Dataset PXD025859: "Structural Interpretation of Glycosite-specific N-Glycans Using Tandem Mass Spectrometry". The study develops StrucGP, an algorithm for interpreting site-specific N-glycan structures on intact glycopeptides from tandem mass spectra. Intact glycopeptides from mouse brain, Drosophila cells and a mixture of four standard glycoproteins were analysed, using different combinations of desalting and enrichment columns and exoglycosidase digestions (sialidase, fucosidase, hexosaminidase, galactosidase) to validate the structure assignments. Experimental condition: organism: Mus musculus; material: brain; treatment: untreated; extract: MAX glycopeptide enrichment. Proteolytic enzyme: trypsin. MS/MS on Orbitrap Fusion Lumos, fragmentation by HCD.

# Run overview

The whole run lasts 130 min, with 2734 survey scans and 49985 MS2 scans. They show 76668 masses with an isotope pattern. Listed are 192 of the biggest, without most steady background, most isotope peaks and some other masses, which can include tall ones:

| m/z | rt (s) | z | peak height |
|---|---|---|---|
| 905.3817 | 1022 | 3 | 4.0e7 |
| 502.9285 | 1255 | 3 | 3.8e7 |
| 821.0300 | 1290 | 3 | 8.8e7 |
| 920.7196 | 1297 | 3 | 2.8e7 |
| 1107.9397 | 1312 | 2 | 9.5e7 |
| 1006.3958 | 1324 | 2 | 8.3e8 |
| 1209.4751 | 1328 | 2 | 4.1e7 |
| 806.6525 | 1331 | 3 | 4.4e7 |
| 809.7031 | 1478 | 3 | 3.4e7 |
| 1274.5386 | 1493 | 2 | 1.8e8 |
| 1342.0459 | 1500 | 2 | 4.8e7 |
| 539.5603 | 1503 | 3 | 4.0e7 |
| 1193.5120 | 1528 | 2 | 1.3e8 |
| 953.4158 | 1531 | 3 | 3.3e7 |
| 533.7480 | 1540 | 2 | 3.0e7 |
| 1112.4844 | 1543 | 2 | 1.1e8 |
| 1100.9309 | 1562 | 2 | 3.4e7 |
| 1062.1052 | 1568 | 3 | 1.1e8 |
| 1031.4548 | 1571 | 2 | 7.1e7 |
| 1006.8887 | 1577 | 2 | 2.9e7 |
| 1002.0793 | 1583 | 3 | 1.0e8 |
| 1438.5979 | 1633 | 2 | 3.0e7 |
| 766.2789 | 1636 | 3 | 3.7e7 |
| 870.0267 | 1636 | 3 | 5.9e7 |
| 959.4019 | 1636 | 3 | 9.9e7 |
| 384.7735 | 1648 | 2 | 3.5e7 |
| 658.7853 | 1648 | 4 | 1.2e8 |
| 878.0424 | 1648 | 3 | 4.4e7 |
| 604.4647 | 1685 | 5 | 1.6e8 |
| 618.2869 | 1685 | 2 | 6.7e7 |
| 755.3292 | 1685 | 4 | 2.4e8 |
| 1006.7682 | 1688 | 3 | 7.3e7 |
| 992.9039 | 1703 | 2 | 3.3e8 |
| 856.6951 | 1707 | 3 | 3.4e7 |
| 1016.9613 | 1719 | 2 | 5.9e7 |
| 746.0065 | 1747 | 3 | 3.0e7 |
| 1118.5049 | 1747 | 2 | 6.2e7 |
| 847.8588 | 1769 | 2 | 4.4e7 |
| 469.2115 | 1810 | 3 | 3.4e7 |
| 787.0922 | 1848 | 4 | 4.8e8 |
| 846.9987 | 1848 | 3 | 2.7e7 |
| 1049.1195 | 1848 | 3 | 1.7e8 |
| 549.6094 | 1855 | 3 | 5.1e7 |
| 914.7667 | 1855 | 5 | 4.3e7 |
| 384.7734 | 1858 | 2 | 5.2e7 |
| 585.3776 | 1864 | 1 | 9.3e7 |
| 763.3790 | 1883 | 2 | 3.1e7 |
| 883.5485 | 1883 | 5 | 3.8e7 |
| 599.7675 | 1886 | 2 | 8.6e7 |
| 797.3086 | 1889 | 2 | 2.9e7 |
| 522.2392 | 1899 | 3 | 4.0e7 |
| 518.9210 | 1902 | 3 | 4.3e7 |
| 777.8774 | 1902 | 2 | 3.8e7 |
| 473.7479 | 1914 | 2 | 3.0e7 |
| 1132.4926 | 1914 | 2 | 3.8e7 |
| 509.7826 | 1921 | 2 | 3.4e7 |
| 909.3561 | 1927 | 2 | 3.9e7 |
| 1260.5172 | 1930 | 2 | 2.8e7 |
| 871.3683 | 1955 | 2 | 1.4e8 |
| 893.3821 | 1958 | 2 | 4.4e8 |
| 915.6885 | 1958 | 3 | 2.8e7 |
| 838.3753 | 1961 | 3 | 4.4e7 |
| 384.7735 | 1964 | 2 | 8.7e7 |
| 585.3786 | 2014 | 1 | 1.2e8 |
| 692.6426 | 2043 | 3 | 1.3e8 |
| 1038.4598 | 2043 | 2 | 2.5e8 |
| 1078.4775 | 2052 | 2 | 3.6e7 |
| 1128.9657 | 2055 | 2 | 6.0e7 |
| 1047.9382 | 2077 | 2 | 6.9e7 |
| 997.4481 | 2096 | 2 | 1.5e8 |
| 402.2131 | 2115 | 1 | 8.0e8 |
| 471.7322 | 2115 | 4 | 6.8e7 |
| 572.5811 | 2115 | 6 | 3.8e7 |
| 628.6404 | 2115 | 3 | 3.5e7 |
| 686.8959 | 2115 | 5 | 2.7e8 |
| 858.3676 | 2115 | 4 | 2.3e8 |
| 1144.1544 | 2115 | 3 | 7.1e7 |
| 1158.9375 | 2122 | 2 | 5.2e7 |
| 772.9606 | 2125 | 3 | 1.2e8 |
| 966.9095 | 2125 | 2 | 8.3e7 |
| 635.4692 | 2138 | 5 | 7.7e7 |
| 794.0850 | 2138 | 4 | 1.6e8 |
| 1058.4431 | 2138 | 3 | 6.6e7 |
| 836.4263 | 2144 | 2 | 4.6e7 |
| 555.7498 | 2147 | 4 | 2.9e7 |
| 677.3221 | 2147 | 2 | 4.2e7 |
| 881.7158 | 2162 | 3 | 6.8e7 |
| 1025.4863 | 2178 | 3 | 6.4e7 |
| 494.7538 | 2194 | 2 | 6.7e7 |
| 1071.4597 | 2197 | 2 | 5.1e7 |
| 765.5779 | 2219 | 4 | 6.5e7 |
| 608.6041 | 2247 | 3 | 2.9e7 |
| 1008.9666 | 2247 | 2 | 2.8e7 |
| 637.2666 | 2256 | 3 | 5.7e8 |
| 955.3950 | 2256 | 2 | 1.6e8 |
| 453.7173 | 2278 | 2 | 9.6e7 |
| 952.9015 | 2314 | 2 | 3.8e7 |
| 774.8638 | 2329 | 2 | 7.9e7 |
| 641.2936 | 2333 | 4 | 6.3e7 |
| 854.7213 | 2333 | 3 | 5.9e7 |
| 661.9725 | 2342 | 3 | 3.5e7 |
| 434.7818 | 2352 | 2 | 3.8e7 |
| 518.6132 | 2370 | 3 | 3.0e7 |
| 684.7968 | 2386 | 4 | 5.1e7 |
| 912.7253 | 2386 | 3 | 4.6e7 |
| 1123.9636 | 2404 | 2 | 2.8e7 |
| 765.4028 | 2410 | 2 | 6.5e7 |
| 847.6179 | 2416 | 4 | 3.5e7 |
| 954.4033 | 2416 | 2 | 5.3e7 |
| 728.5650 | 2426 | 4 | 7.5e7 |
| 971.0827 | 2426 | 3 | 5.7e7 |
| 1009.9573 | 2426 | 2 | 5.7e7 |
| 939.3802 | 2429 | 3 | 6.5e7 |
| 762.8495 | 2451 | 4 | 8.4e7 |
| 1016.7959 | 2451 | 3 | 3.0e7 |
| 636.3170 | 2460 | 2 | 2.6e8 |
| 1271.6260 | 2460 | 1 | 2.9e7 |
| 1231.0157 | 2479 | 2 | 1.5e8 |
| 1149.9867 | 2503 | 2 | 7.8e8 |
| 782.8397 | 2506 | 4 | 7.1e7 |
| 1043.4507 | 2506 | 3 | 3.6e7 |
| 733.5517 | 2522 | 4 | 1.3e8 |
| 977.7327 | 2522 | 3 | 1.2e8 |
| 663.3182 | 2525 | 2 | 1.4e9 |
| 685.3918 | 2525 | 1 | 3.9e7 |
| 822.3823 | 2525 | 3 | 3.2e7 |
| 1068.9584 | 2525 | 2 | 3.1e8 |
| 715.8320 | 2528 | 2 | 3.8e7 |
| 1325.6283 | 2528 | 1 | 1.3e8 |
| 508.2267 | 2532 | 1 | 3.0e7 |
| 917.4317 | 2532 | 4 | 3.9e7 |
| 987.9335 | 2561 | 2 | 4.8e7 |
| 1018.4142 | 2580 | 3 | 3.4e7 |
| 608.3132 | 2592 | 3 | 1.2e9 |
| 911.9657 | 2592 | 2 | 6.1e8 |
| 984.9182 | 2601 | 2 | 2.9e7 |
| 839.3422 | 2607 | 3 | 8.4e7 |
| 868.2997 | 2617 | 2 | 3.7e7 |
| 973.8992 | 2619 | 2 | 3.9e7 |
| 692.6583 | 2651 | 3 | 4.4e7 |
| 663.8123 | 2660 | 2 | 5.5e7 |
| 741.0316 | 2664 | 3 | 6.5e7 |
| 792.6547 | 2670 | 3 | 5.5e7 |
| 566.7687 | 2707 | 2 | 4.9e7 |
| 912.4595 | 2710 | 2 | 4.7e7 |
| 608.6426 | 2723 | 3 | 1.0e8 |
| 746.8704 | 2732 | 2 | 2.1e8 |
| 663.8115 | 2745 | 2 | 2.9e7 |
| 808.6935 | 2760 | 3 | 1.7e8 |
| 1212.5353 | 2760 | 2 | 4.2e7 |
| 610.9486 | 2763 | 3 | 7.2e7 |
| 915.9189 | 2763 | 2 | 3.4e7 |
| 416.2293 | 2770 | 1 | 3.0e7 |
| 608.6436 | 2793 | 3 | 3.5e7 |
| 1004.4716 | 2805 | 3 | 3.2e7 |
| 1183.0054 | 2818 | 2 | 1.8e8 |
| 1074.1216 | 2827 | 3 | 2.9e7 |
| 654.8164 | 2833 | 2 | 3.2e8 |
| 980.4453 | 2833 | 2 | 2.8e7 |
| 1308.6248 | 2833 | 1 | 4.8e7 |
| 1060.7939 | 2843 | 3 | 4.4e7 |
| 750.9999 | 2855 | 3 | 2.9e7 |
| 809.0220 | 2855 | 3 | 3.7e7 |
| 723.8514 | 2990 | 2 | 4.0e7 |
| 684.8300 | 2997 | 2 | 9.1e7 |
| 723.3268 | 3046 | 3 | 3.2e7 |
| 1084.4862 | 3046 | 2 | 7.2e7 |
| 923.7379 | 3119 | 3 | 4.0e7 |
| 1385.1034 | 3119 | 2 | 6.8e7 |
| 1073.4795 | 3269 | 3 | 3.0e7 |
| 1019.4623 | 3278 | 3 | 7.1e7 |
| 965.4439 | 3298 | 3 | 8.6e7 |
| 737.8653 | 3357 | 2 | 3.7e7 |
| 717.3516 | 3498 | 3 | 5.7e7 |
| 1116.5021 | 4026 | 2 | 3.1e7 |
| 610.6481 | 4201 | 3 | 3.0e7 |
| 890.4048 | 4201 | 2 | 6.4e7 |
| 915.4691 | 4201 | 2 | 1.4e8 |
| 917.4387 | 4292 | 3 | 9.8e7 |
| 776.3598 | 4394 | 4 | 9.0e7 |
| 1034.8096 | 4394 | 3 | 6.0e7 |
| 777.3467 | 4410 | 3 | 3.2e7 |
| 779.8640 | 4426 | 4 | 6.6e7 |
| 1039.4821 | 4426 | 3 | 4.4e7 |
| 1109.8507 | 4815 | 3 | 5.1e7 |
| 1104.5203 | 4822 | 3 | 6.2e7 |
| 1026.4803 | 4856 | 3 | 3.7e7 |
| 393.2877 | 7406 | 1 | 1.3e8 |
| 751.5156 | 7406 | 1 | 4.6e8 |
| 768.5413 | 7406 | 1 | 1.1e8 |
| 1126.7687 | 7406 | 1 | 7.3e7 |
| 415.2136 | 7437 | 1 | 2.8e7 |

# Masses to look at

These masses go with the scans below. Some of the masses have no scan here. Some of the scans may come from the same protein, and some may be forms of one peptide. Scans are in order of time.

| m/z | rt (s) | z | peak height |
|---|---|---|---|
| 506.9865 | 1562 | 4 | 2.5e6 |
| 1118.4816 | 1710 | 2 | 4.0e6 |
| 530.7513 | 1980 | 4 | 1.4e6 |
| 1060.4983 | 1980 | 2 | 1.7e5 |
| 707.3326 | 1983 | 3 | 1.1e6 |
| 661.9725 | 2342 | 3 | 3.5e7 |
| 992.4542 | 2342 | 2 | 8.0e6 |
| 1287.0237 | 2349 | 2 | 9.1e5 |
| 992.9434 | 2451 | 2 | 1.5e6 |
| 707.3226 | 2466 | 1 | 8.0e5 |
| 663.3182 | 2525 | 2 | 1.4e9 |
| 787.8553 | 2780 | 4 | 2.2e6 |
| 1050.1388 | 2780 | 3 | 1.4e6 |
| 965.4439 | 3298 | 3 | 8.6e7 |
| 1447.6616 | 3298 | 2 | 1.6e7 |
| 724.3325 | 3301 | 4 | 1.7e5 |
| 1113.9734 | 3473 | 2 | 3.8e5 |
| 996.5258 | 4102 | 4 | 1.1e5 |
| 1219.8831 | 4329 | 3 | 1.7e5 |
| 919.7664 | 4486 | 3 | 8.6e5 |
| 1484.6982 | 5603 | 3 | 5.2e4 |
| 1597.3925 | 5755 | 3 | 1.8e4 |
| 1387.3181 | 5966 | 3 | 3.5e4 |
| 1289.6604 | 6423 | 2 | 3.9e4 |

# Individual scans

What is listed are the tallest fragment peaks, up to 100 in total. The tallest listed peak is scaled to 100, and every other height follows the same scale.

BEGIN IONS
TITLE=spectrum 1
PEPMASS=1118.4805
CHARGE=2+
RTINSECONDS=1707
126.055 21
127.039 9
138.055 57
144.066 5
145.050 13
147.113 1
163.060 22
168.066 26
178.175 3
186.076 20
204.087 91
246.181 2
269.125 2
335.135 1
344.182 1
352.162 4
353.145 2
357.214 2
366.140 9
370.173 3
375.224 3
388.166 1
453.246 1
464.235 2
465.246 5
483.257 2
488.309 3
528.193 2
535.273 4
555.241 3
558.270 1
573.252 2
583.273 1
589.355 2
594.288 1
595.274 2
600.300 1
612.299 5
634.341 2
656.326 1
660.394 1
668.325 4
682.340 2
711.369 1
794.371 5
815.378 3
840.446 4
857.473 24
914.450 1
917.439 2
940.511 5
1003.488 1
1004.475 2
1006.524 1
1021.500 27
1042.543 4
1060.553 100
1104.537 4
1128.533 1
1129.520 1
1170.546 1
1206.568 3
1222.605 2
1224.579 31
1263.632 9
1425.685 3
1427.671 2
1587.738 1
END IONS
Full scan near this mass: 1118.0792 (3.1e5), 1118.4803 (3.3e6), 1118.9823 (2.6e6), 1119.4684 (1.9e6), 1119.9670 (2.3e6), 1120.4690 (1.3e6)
Peaks accounted for: none
Best candidate: no reliable match

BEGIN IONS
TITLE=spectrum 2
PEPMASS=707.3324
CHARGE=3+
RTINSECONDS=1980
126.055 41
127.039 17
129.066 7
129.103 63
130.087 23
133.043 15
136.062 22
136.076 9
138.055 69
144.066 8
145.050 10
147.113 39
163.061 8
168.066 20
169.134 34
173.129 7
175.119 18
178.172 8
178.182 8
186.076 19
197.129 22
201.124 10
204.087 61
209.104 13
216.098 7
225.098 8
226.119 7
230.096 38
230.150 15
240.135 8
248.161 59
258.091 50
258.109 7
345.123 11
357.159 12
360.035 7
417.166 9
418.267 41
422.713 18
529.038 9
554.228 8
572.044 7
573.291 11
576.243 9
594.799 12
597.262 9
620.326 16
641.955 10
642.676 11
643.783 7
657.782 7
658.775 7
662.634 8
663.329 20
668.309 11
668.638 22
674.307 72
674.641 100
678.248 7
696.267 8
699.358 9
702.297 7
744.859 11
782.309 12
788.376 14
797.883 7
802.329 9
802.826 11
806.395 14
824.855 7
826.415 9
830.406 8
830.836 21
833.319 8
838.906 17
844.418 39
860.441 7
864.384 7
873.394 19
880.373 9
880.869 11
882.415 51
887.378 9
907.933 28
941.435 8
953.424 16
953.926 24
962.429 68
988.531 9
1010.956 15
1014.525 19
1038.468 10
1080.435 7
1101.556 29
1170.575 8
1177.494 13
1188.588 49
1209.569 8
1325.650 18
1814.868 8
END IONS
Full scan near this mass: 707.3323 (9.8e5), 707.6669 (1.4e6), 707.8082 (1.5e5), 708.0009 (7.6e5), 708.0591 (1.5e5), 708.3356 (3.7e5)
Peaks accounted for:
129.103,y_1-H2O
130.087,y_1-NH3
133.043,imm. C(cam)
136.076,imm. Y
147.113,y_1
169.134,a_2
197.129,b_2
201.124,y_4-NH3 2+
230.150,y_2-H2O
248.161,y_2
345.123,int. PC[Carbamidomethyl]S
357.159,b_3
418.267,y_4
422.713,y_8 2+
594.799,y_12 2+
620.326,y_6
641.955,y_18 3+
663.329,y_13 2+
674.307,y_19 3+
674.641,y_19 3+ iso1
696.267,int. PC[Carbamidomethyl]STSY
744.859,y_14 2+
788.376,y_15 2+
826.415,y_8-H2O
838.906,y_16 2+
844.418,y_8
880.373,b_17 2+
880.869,b_17 2+ iso1
882.415,y_17 2+
953.424,y_18-H2O 2+
953.926,y_18-NH3 2+
962.429,y_18 2+
1010.956,y_19 2+
1014.525,y_10
1101.556,y_11
1170.575,y_12-H2O
1188.588,y_12
1325.650,y_13
Best candidate: VPC[Carbamidomethyl]STSYHSSGLHSSDGITK, probability 0.99

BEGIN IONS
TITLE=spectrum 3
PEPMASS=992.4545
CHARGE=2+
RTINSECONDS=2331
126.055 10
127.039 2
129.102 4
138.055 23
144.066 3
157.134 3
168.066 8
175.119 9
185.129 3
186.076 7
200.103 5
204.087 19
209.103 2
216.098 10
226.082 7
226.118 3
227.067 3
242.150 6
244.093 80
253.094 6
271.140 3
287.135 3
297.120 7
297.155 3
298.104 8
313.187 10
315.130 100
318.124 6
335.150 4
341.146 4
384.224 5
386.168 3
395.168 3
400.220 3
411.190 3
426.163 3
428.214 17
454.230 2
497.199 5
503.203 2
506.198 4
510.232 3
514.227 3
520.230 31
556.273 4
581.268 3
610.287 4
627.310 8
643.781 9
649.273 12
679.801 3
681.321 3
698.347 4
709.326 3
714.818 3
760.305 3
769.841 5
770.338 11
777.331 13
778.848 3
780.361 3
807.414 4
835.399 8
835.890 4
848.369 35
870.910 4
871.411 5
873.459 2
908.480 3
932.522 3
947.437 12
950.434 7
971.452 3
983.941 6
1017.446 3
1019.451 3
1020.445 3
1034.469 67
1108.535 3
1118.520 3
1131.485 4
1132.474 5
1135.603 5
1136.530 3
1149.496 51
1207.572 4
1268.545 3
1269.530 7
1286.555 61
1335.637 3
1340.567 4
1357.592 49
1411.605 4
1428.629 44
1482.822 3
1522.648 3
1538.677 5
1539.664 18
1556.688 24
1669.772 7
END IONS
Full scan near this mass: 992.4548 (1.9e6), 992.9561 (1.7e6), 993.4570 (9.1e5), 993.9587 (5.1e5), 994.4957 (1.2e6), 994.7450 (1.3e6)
Peaks accounted for:
157.134,int. AI-CO
175.119,y_1
185.129,int. AI
200.103,int. QA
209.103,int. AH
216.098,a_2
226.082,b_2-H2O
227.067,b_2-NH3
242.150,int. IQ
244.093,b_2
253.094,int. HD
271.140,int. QAA
287.135,a_3
297.120,b_3-H2O
298.104,b_3-NH3
313.187,int. AIQ
315.130,b_3
318.124,y_2-NH3
335.150,y_2
384.224,int. AIQA
386.168,int. AQEG
395.168,int. AAHD
400.220,a_4
411.190,b_4-NH3
428.214,b_4
503.203,y_4-NH3
510.232,b_10-H2O 2+
520.230,y_4
556.273,b_5
610.287,b_6-NH3
627.310,b_6
643.781,y_11 2+
649.273,y_5
681.321,b_7-NH3
698.347,b_7
714.818,y_13 2+
760.305,y_6-NH3
769.841,y_14-H2O 2+
770.338,y_14-NH3 2+
777.331,y_6
778.848,y_14 2+
807.414,a_8
835.399,b_8
848.369,y_7
870.910,y_16 2+
871.411,y_16 2+ iso1
947.437,y_8
950.434,b_9
983.941,precursor-NH3 2+
1017.446,y_9-NH3
1019.451,b_10-H2O
1020.445,b_10-NH3
1034.469,y_9
1108.535,a_11
1118.520,b_11-H2O
1131.485,y_10-H2O
1132.474,y_10-NH3
1136.530,b_11
1149.496,y_10
1207.572,b_12
1268.545,y_11-H2O
1269.530,y_11-NH3
1286.555,y_11
1335.637,b_13
1340.567,y_12-NH3
1357.592,y_12
1411.605,y_13-NH3
1428.629,y_13
1538.677,y_14-H2O
1539.664,y_14-NH3
1556.688,y_14
1669.772,y_15
Best candidate: NEAIQAAHDSVAQEGQC[Carbamidomethyl]R, probability 0.99

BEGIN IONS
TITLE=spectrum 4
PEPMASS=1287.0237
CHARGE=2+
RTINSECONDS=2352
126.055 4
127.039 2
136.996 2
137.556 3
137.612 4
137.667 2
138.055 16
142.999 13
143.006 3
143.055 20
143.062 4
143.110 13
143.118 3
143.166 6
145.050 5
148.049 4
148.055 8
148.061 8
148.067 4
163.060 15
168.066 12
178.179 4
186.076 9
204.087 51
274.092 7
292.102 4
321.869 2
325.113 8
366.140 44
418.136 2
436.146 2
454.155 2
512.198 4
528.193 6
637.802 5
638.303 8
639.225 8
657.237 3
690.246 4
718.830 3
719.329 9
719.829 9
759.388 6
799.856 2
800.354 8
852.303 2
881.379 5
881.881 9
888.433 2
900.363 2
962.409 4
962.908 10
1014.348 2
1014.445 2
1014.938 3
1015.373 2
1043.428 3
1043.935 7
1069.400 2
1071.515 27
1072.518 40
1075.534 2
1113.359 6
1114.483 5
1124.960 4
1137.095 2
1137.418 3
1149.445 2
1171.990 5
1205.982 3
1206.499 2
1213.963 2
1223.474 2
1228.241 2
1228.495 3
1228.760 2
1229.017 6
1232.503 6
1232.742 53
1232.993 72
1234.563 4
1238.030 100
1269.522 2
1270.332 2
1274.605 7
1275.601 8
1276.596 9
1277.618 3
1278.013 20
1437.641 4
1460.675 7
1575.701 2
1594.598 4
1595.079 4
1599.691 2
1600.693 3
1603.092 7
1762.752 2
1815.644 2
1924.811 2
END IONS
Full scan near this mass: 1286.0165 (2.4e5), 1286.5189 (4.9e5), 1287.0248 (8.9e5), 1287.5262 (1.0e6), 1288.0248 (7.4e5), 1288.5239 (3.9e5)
Peaks accounted for:
759.388,y_6
888.433,y_7
900.363,b_9-H3PO4
1014.445,y_17 2+
1014.938,y_17 2+ iso1
1015.373,b_10-H3PO4
1113.359,b_10
1114.483,y_19 2+
1149.445,b_20 2+
1171.990,y_20 2+
1213.963,b_21 2+
1238.030,precursor-H3PO4 2+
1274.605,y_10
1275.601,y_10 iso1
1276.596,y_10 iso2
1278.013,precursor-H2O 2+
1460.675,y_12
1575.701,y_13
Best candidate: DDDAETGLT[Phospho]DGEEKEEPKEEEK, probability 0.35; alternatively DDDAET[Phospho]GLTDGEEKEEPKEEEK, probability 0.30; alternatively something else, probability 0.35
Positional isomers that this scan does not fully resolve.

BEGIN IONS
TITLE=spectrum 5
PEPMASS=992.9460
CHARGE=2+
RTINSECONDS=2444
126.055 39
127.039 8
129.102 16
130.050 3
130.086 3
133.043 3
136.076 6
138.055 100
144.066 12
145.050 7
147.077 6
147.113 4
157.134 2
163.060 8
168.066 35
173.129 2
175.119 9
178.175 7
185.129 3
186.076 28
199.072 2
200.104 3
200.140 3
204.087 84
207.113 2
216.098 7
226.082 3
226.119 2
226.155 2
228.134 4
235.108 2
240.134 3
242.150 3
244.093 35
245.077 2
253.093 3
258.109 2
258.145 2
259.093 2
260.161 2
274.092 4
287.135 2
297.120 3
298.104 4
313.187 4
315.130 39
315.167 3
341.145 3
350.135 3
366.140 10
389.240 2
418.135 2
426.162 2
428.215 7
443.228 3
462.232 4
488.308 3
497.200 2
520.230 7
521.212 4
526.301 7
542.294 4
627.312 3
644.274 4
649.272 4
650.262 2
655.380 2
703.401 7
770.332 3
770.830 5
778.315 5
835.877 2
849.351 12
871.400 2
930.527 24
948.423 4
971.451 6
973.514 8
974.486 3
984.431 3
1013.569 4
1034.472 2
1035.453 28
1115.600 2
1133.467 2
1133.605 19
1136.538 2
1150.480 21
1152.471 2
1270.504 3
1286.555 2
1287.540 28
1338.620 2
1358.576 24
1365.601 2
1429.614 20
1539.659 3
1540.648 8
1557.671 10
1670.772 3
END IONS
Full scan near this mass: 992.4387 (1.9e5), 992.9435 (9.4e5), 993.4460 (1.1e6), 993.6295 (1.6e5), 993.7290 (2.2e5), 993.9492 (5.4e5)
Against scan 3, this peptide measures about 0.98 Da heavier. Recurring here: scan 3's b_2, b_3, b_4, b_6, b_11, y_1, y_4 and y_5. Shifted by that mass: that scan's y_6 to 778.315, y_7 to 849.351, y_8 to 948.423, y_9 to 1035.453, y_10 to 1150.480.
Peaks accounted for:
133.043,imm. C(cam)
175.119,y_1
216.098,a_2
226.082,b_2-H2O
240.134,int. SVA-H2O
244.093,b_2
258.145,int. SVA
287.135,a_3
297.120,b_3-H2O
298.104,b_3-NH3
313.187,int. AIQ
315.130,b_3
428.215,b_4
520.230,y_4
627.312,b_6
644.274,y_11 2+
649.272,y_5
770.332,y_14-H2O 2+
770.830,y_14-NH3 2+
778.315,y_6
835.877,y_15 2+
849.351,y_7
871.400,y_16 2+
948.423,y_8
984.431,precursor-NH3 2+
1035.453,y_9
1136.538,b_11
1150.480,y_10
1270.504,y_11-NH3
1287.540,y_11
1358.576,y_12
1429.614,y_13
1539.659,y_14-H2O
1540.648,y_14-NH3
1557.671,y_14
Best candidate: NEAIQAAHDSVAQ[Deamidated]EGQC[Carbamidomethyl]R, probability 0.95; alternatively NEAIQAAHDSVAQEGQ[Deamidated]C[Carbamidomethyl]R, probability 0.05
Positional isomers that this scan does not fully resolve.

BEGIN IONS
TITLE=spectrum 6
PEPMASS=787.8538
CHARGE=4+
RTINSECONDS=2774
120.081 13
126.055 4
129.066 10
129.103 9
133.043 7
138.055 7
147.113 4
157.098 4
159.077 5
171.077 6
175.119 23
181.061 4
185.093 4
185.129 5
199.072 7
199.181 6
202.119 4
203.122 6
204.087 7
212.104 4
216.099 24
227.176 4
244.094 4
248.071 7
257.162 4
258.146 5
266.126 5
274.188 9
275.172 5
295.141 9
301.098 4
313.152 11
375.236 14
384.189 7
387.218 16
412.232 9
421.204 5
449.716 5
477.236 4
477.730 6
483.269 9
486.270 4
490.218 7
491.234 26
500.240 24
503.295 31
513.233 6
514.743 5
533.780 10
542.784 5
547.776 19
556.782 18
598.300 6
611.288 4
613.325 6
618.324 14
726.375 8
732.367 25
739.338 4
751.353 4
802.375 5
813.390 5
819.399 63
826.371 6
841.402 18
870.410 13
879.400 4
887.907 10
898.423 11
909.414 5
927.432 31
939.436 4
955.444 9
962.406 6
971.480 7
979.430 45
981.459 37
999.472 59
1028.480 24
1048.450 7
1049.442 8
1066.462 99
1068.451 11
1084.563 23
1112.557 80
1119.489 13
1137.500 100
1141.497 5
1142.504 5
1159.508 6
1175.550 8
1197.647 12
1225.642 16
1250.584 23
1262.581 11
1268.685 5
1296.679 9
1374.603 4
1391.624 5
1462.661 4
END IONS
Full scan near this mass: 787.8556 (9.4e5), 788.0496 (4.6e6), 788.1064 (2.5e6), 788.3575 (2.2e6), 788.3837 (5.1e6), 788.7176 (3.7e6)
Peaks accounted for:
120.081,imm. F
129.103,y_1-H2O
147.113,y_1
199.072,b_2-NH3
216.099,b_2
257.162,y_2-H2O
258.146,y_2-NH3
275.172,y_2
412.232,y_3
483.269,y_4
514.743,y_10 2+
598.300,y_5
813.390,y_7
826.371,b_8
870.410,y_8
879.400,b_17 2+
887.907,y_17 2+
909.414,y_9-H2O
927.432,y_9
1028.480,y_10
1142.504,b_11
1159.508,b_23-H2O 2+
1175.550,y_11
1262.581,y_12
1374.603,b_13
1391.624,y_13
1462.661,y_14
Best candidate: TNSDSALHQSTMTPSQAESFTGGSQDAHQK, probability 0.99
Probably mixed in: MVRPNQDGTLIASC[Carbamidomethyl]SNDQTVR, 3+, precursor 788.05. Ions: y_1 175.119, y_2 274.188, y_3 375.236, b_3 387.218, y_4 503.295, y_5 618.324, b_6 726.375, y_6 732.367, y_7 819.399, b_7 841.402, b_8 898.423, y_8 979.430, b_9 999.472, y_9 1066.462, b_10 1112.557, y_10 1137.500, b_11 1225.642, y_11 1250.584, b_12 1296.679

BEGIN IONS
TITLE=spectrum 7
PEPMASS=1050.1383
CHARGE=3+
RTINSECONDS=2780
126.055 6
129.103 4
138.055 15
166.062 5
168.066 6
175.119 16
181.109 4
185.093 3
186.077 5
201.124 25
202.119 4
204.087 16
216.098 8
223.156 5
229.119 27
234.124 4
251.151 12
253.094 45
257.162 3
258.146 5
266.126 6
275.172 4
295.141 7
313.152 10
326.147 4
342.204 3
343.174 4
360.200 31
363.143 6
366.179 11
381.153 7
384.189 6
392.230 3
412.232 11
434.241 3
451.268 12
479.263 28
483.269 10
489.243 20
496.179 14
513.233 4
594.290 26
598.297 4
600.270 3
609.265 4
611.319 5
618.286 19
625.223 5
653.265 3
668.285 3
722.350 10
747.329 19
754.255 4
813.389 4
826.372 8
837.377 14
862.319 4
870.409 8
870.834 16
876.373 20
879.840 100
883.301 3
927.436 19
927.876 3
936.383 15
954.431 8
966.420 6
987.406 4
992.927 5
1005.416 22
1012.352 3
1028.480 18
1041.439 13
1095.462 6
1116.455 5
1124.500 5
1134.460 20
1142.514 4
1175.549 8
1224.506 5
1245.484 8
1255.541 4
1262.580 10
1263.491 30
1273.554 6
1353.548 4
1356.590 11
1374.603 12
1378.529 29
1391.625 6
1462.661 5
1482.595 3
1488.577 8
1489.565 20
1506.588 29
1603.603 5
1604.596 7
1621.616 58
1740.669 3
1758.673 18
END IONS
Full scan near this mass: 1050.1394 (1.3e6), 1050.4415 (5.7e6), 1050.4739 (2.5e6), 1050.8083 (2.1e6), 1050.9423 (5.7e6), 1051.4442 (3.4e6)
The same neutral mass as scan 6, at another charge and at about the same time. The peaks in common include scan 6's y_7, y_8, y_9, y_10, y_11, y_12, y_13 and y_14.
Peaks accounted for:
129.103,y_1-H2O
216.098,b_2
257.162,y_2-H2O
258.146,y_2-NH3
275.172,y_2
412.232,y_3
483.269,y_4
598.297,y_5
813.389,y_7
826.372,b_8
870.409,y_8
927.436,y_9
954.431,b_9
1028.480,y_10
1124.500,b_11-H2O
1142.514,b_11
1175.549,y_11
1255.541,b_12-H2O
1262.580,y_12
1273.554,b_12
1356.590,b_13-H2O
1374.603,b_13
1391.625,y_13
1462.661,y_14
Best candidate: TNSDSALHQSTMTPSQAESFTGGSQDAHQK, probability 0.99
Probably mixed in: DLIHDQDEEEEEEEGQR, 2+, precursor 1050.44. Ions: y_1 175.119, b_2 229.119, b_3 342.204, y_3 360.200, b_4 479.263, y_4 489.243, b_5 594.290, y_5 618.286, b_6 722.350, y_6 747.329, b_7 837.377, y_7 876.373, b_8 966.420, y_8 1005.416, b_9 1095.462, y_9 1134.460, b_10 1224.506, b_11 1353.548, y_11 1378.529, b_12 1482.595, y_12 1506.588, y_13 1621.616, b_14 1740.669, y_14 1758.673

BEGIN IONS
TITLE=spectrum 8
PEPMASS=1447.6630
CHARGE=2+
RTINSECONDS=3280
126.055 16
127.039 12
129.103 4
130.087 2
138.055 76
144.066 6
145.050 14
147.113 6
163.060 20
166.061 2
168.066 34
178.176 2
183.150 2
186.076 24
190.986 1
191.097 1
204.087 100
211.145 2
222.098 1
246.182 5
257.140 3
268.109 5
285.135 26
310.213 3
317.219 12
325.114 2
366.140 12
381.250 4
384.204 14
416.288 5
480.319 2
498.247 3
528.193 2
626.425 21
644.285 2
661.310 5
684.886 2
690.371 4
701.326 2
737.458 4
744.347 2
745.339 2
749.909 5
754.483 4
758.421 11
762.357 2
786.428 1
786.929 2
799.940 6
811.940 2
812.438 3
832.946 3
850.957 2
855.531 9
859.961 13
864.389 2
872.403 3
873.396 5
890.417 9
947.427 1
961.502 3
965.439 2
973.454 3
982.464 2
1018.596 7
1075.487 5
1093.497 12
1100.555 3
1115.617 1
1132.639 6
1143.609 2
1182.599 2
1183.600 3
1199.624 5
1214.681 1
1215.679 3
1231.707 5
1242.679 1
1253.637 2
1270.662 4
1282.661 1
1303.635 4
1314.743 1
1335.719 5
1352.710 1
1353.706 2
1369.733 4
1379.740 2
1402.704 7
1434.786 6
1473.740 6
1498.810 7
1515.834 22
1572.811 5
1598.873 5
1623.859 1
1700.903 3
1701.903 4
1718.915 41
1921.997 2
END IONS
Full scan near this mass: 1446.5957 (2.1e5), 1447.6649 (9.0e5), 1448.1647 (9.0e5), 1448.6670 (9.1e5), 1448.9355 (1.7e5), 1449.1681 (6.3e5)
Peaks accounted for:
129.103,y_1-H2O
130.087,y_1-NH3
147.113,y_1
246.182,y_2
745.339,y_7-NH3
749.909,y_14-NH3 2+
758.421,y_14 2+
762.357,y_7
961.502,y_17 2+
1093.497,b_19-H2O 2+
1303.635,y_12
1402.704,y_13
1498.810,y_14-NH3
1515.834,y_14
1921.997,y_17
Best candidate: NYM[Oxidation]SNPSYNYEIVNRASLAC[Carbamidomethyl]GPMVK, probability 0.90

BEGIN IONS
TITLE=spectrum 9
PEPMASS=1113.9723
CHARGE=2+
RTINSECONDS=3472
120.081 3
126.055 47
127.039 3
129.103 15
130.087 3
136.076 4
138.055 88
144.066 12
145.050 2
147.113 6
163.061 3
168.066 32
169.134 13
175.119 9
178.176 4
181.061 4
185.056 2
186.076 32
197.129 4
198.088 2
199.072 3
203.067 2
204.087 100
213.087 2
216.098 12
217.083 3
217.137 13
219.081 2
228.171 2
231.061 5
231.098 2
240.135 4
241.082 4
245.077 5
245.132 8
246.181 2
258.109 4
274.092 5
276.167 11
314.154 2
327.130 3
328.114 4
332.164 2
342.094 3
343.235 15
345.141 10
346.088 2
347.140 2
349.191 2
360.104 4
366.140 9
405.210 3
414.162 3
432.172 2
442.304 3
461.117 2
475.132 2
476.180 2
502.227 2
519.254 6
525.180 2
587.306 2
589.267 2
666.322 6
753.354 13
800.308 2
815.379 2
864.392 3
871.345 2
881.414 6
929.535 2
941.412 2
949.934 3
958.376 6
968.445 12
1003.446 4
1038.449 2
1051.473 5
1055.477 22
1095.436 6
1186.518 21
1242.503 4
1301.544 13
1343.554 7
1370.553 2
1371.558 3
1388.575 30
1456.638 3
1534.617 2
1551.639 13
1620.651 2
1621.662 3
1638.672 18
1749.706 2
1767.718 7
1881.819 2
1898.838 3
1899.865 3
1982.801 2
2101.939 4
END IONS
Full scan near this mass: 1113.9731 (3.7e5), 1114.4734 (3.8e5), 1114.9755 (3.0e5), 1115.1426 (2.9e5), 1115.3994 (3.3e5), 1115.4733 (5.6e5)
Peaks accounted for:
120.081,imm. F
136.076,imm. Y
175.119,y_1
217.137,a_2
245.132,b_2
276.167,y_2
314.154,b_3-H2O
327.130,int. SQE-H2O
332.164,b_3
345.141,int. SQE
347.140,int. MSQ
405.210,y_3
432.172,int. SQES
476.180,int. MSQE
502.227,y_4-NH3
519.254,y_4
589.267,b_5
666.322,y_5
753.354,y_6
864.392,y_7-NH3
881.414,y_7
968.445,y_8
1038.449,y_9-NH3
1055.477,y_9
1186.518,y_10
1301.544,y_11
1371.558,y_12-NH3
1388.575,y_12
1534.617,y_13-NH3
1551.639,y_13
1620.651,y_14-H2O
1621.662,y_14-H2O iso1
1638.672,y_14
1749.706,y_15-H2O
1767.718,y_15
1982.801,y_17
Best candidate: LMSQESYSDMSSQSFNETR, probability 0.99

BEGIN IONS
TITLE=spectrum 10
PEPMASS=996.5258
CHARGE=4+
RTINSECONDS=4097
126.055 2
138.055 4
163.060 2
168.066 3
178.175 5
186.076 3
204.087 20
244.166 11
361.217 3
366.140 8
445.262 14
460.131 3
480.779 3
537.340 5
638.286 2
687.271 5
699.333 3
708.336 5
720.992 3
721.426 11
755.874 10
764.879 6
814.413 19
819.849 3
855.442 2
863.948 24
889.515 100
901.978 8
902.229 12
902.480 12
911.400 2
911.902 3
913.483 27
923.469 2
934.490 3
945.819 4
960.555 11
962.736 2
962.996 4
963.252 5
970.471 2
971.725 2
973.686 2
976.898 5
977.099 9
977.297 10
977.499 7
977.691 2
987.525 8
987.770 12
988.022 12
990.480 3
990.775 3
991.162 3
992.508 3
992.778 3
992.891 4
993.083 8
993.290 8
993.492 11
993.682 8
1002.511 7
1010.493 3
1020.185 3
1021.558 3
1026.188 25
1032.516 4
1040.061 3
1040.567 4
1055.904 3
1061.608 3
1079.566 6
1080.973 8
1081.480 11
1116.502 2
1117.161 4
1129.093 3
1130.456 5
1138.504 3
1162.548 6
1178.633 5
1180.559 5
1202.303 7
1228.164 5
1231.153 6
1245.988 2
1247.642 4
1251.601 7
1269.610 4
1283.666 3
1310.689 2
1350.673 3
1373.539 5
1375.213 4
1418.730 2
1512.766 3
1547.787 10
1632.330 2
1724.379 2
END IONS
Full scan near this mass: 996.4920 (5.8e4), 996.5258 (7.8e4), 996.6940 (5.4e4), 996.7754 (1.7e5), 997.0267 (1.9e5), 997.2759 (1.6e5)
Peaks accounted for:
244.166,y_2
361.217,y_7 2+
445.262,y_9 2+
480.779,y_10 2+
537.340,y_5
699.333,b_12-H2O 2+
708.336,b_12 2+
721.426,y_7
755.874,b_13-H2O 2+
764.879,b_13 2+
814.413,b_7
855.442,b_15-NH3 2+
863.948,b_15 2+
889.515,y_9
913.483,b_16 2+
945.819,b_26 3+
960.555,y_10
1040.061,b_18 2+
1040.567,b_18 2+ iso1
1061.608,y_11
1079.566,y_22 2+
1129.093,y_23 2+
1178.633,y_24 2+
1228.164,y_25 2+
1231.153,b_22 2+
1547.787,b_29 2+
Best candidate: QDQSVQKEEELTLVVVPRPEGVGTESSTAPAPSPPVPK, probability 0.90

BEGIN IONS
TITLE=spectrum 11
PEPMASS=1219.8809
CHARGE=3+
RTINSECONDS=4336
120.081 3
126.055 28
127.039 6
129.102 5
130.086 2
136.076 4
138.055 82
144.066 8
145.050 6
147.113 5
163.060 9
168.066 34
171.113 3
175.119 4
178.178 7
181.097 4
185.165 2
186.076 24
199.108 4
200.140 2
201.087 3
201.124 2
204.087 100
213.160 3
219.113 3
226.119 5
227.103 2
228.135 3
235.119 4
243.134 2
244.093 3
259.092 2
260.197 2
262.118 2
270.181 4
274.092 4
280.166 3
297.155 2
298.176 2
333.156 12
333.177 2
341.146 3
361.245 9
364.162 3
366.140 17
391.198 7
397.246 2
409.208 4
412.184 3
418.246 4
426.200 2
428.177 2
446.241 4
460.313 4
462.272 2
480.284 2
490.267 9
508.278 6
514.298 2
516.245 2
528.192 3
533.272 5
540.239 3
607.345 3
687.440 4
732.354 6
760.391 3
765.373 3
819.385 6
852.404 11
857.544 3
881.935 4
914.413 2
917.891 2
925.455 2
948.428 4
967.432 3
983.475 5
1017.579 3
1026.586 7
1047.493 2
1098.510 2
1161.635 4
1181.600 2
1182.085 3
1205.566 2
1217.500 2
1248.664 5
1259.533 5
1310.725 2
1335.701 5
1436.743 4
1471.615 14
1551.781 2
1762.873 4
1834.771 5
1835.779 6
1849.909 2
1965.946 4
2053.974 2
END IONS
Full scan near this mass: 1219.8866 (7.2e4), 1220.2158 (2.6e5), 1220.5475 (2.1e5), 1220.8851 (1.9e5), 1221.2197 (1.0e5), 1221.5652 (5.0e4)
Peaks accounted for:
136.076,imm. Y
175.119,y_1
280.166,a_3
391.198,b_4-H2O
409.208,b_4
480.284,a_5
490.267,b_5-H2O
508.278,b_5
607.345,b_6
765.373,y_6
852.404,y_7
917.891,y_15 2+
967.432,y_8
1259.533,y_10
1471.615,y_12
1834.771,y_15
1835.779,y_15 iso1
Best candidate: [Gln->pyro-Glu]-QVPTVVIEC[Carbamidomethyl]DDNKENVPHEPDYEDSPC[Carbamidomethyl]LYGR, probability 0.90

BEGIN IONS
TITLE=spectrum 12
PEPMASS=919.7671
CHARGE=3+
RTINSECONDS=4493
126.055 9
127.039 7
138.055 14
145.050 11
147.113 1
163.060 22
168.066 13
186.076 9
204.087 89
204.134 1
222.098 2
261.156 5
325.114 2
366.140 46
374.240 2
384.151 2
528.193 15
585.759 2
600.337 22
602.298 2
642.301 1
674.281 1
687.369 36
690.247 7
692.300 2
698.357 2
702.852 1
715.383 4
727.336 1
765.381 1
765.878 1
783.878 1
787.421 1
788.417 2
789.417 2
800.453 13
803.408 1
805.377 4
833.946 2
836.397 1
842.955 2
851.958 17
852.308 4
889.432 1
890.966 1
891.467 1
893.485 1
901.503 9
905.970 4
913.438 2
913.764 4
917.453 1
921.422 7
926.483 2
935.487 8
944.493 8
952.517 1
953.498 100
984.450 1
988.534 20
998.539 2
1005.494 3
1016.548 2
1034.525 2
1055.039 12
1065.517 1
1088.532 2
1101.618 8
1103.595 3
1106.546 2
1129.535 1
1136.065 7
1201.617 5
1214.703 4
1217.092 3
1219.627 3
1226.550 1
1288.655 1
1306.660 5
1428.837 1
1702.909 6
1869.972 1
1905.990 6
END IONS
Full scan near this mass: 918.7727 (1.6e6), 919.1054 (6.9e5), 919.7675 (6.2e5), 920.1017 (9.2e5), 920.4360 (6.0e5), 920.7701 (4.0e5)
Peaks accounted for:
138.055,HexNAc fragment
147.113,y_1
168.066,HexNAc-2H2O
186.076,HexNAc-H2O
204.087,HexNAc
204.134,y_2
261.156,y_3
366.140,HexHexNAc
374.240,y_4
528.193,Hex2HexNAc
600.337,y_6
602.298,b_5
687.369,y_7
698.357,b_6-NH3
715.383,b_6
800.453,y_8
851.958,Y0 2+
901.503,y_9
953.498,Y1 2+
988.534,y_10
998.539,b_9-H2O
1016.548,b_9
1055.039,Y2 2+
1101.618,y_11
1136.065,Y3 2+
1214.703,y_12
1217.092,Y4 2+
1428.837,y_14
1702.909,Y0
1905.990,Y1
Best candidate: N[Glycan:HexNAc2Hex4]C[Carbamidomethyl]TLLLSTLSPELGGK, probability 0.90

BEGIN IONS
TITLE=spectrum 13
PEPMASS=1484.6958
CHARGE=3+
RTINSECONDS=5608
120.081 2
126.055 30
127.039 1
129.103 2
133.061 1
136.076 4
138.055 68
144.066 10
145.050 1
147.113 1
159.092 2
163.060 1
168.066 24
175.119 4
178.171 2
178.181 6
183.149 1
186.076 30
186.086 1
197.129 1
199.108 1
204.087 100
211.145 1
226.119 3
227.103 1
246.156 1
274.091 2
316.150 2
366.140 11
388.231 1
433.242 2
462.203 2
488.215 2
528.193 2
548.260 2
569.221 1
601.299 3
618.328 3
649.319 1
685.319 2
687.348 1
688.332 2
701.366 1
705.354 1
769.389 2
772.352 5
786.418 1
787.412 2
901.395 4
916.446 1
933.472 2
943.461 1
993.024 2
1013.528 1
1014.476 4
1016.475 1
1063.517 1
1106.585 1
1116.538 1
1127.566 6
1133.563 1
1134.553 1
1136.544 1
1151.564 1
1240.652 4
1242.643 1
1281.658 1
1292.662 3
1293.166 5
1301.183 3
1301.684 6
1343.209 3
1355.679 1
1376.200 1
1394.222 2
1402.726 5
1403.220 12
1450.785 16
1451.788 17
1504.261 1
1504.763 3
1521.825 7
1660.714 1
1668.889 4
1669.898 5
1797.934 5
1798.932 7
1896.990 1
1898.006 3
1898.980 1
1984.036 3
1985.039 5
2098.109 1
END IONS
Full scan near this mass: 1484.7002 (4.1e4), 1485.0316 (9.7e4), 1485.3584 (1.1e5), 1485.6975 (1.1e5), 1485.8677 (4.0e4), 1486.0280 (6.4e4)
Peaks accounted for:
120.081,imm. F
138.055,HexNAc fragment
144.066,HexNAc fragment
168.066,HexNAc-2H2O
175.119,y_1
183.149,int. PI-CO
186.076,HexNAc-H2O
204.087,HexNAc
211.145,int. PI
226.119,b_3-H2O
246.156,y_2
316.150,int. SVE
366.140,HexHexNAc
388.231,y_4
488.215,b_5-NH3
528.193,Hex2HexNAc
548.260,y_5
601.299,b_6-NH3
618.328,b_6
685.319,y_6
687.348,b_7-H2O
688.332,b_7-NH3
705.354,b_7
772.352,y_7
786.418,b_8-H2O
901.395,y_8
916.446,b_9-NH3
933.472,b_9
1014.476,y_9
1063.517,b_10-NH3
1127.566,y_10
1133.563,b_11-H2O
1134.553,b_11-NH3
1151.564,b_11
1240.652,y_11
1301.183,Y0 2+
1301.684,Y0 2+ iso1
1402.726,Y1 2+
1403.220,Y1 2+ iso1
1450.785,y_13
1451.788,y_13 iso1
1504.261,Y2 2+
1504.763,Y2 2+ iso1
1521.825,y_14
1668.889,y_15
1669.898,y_15 iso1
1797.934,y_16
1798.932,y_16 iso1
1896.990,y_17
1898.006,y_17 iso1
1984.036,y_18
1985.039,y_18 iso1
Best candidate: ATAFNLSVEFAPIILLESHC[Carbamidomethyl]AAAR carrying about 1851 Da of N-glycan of unsettled composition, probability 0.90

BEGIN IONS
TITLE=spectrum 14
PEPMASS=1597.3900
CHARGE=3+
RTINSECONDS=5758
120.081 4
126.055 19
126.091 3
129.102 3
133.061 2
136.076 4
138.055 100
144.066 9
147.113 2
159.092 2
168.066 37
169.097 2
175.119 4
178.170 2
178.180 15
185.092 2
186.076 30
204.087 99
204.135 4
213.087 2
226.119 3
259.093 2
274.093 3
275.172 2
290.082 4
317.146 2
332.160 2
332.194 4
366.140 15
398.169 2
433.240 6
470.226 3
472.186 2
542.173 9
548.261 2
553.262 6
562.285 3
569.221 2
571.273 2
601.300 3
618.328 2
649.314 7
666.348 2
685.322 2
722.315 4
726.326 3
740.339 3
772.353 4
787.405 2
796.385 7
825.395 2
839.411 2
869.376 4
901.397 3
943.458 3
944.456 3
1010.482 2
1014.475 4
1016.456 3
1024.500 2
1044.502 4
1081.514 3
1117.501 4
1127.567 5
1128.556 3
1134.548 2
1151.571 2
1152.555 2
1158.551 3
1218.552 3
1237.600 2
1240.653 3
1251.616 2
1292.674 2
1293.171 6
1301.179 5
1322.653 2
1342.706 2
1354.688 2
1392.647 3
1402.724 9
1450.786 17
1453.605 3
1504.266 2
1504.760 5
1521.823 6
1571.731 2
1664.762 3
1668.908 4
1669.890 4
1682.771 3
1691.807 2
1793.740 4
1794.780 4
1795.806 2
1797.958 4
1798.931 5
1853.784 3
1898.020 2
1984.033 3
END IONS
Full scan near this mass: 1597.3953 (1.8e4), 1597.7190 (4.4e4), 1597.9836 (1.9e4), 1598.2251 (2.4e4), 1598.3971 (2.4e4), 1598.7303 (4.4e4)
Peaks accounted for:
120.081,imm. F
138.055,HexNAc fragment
144.066,HexNAc fragment
168.066,HexNAc-2H2O
169.097,int. AP
175.119,y_1
186.076,HexNAc-H2O
204.087,HexNAc
226.119,b_3-H2O
366.140,HexHexNAc
548.261,y_5
601.300,b_6-NH3
618.328,b_6
685.322,y_6
772.353,y_7
787.405,b_8-NH3
901.397,y_8
1014.475,y_9
1127.567,y_10
1134.548,b_11-NH3
1151.571,b_11
1240.653,y_11
1301.179,Y0 2+
1402.724,Y1 2+
1450.786,y_13
1504.266,Y2 2+
1504.760,Y2 2+ iso1
1521.823,y_14
1668.908,y_15
1984.033,y_18
Best candidate: ATAFNLSVEFAPIILLESHC[Carbamidomethyl]AAAR carrying about 2189 Da of N-glycan of unsettled composition, probability 0.90

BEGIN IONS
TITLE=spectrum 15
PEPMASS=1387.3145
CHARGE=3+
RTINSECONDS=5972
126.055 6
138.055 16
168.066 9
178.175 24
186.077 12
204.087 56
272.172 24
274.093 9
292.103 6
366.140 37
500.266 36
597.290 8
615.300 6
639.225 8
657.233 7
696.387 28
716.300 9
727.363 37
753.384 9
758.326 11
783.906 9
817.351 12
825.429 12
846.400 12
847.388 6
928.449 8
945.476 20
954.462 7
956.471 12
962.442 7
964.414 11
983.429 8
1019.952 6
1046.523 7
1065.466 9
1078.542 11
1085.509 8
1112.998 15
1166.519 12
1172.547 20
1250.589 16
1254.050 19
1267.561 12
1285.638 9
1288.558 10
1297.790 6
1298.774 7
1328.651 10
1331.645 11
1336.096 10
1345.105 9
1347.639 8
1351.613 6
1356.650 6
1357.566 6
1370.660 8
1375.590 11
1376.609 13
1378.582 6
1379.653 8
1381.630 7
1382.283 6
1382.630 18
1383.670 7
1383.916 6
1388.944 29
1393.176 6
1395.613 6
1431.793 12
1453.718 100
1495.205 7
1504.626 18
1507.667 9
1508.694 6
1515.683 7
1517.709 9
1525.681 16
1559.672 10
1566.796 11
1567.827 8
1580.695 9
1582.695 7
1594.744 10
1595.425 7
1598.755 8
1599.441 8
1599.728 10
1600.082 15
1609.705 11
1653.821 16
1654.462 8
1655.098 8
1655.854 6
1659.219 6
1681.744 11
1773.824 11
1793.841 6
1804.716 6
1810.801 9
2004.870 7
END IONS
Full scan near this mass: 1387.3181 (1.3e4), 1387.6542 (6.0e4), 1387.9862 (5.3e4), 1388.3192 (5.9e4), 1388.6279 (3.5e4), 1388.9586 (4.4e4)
Peaks accounted for:
272.172,y_2
500.266,y_4
597.290,b_6-H2O
615.300,b_6
696.387,y_6
727.363,y_13 2+
783.906,y_14 2+
825.429,y_7
956.471,y_8
1078.542,y_20 2+
1085.509,y_9
1172.547,y_10
1285.638,y_11
1328.651,y_25 2+
1357.566,b_13-H2O
1375.590,b_13
1381.630,precursor-NH3 3+
1393.176,y_26 2+
1453.718,y_13
1504.626,b_14
1566.796,y_14
1653.821,y_15
2004.870,b_19
Best candidate: DGELSISNEDDSLEN[Deamidated]GQSLSSSQLSLPALSEMEPVPMPR, probability 0.70; alternatively DGELSISNEDDSLENGQ[Deamidated]SLSSSQLSLPALSEMEPVPMPR, probability 0.15; alternatively something else, probability 0.15
Positional isomers that this scan does not fully resolve.

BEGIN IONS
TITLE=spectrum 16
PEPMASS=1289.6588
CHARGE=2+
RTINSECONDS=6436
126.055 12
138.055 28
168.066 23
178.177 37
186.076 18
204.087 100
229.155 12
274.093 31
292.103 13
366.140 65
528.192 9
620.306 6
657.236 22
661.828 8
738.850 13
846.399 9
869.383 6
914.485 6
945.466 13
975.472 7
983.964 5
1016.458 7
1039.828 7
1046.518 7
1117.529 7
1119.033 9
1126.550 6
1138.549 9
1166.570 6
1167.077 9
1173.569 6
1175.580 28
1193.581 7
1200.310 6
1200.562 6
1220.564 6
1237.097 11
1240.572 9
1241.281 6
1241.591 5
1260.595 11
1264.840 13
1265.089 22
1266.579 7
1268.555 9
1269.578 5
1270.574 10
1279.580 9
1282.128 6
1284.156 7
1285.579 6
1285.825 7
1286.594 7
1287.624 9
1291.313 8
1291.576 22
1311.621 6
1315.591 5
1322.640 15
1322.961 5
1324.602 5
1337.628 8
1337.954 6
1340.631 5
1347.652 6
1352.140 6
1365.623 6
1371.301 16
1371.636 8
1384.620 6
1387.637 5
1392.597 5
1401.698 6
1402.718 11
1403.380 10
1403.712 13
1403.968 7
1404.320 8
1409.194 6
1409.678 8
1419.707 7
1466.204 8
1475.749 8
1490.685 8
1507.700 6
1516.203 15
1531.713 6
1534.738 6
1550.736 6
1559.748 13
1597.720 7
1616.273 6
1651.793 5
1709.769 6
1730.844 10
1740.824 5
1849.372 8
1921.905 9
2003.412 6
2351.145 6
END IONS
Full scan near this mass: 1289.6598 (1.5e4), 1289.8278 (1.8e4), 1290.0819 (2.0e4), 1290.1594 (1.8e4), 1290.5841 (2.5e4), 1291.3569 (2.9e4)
Peaks accounted for:
229.155,y_2
914.485,b_8
1119.033,b_19 2+
1166.570,b_20-H2O 2+
1167.077,b_20-NH3 2+
1173.569,b_10
1175.580,b_20 2+
1285.579,b_11-NH3
1401.698,b_12
1730.844,b_15
2351.145,y_20
Best candidate: KVEETDIVMQEVETVSQQYLPL, probability 0.60; alternatively something else, probability 0.40

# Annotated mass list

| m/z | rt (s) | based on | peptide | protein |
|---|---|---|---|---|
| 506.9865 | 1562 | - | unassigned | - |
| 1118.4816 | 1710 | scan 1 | unassigned | - |
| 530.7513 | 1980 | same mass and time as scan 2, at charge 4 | VPC[Carbamidomethyl]STSYHSSGLHSSDGITK | Phactr1 |
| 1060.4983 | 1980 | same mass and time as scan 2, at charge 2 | VPC[Carbamidomethyl]STSYHSSGLHSSDGITK | Phactr1 |
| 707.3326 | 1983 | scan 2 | VPC[Carbamidomethyl]STSYHSSGLHSSDGITK | Phactr1 |
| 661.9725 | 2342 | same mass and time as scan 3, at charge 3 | NEAIQAAHDSVAQEGQC[Carbamidomethyl]R | Uchl1 |
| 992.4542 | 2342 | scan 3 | NEAIQAAHDSVAQEGQC[Carbamidomethyl]R | Uchl1 |
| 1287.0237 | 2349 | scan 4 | DDDAETGLT[Phospho]DGEEKEEPKEEEK (only a guess) | Syt1, if the peptide is right |
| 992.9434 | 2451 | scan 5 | NEAIQAAHDSVAQ[Deamidated]EGQC[Carbamidomethyl]R (site uncertain) | Uchl1 |
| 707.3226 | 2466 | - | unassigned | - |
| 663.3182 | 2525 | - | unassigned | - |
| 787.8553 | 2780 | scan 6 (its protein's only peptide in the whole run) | TNSDSALHQSTMTPSQAESFTGGSQDAHQK | Crtc1 (rests on one peptide) |
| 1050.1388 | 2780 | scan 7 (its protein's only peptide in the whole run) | TNSDSALHQSTMTPSQAESFTGGSQDAHQK | Crtc1 (rests on one peptide) |
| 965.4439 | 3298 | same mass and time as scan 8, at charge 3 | NYM[Oxidation]SNPSYNYEIVNRASLAC[Carbamidomethyl]GPMVK | Dync1h1 |
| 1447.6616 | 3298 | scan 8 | NYM[Oxidation]SNPSYNYEIVNRASLAC[Carbamidomethyl]GPMVK | Dync1h1 |
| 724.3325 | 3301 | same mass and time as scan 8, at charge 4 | NYM[Oxidation]SNPSYNYEIVNRASLAC[Carbamidomethyl]GPMVK | Dync1h1 |
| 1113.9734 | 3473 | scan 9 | LMSQESYSDMSSQSFNETR | Prickle2 |
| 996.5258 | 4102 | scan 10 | QDQSVQKEEELTLVVVPRPEGVGTESSTAPAPSPPVPK | Cracdl |
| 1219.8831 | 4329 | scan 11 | [Gln->pyro-Glu]-QVPTVVIEC[Carbamidomethyl]DDNKENVPHEPDYEDSPC[Carbamidomethyl]LYGR | Phactr1 |
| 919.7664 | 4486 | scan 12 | N[Glycan:HexNAc2Hex4]C[Carbamidomethyl]TLLLSTLSPELGGK | Mag |
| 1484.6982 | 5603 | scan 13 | ATAFNLSVEFAPIILLESHC[Carbamidomethyl]AAAR, glycosylated (about 1851 Da of glycan, composition uncertain) | Mag |
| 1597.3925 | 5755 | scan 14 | ATAFNLSVEFAPIILLESHC[Carbamidomethyl]AAAR carrying about 2189 Da of N-glycan of unsettled composition | Mag |
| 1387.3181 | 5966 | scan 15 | DGELSISNEDDSLEN[Deamidated]GQSLSSSQLSLPALSEMEPVPMPR (uncertain) | Phactr1, if the peptide is right |
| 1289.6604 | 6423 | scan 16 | KVEETDIVMQEVETVSQQYLPL (uncertain) | Dync1h1, if the peptide is right |

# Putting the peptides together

- Scans 2 and 11: 2 peptides of Phosphatase and actin regulator 1 (Phactr1, Q2M3X8). These scans cover residues 334-353 and 364-394 of its 580 residues. Scan 15 may belong here too.
- Scans 12, 13 and 14: 2 peptides of Myelin-associated glycoprotein (Mag, P20917). These scans cover residues 99-114 and 402-425 of its 627 residues.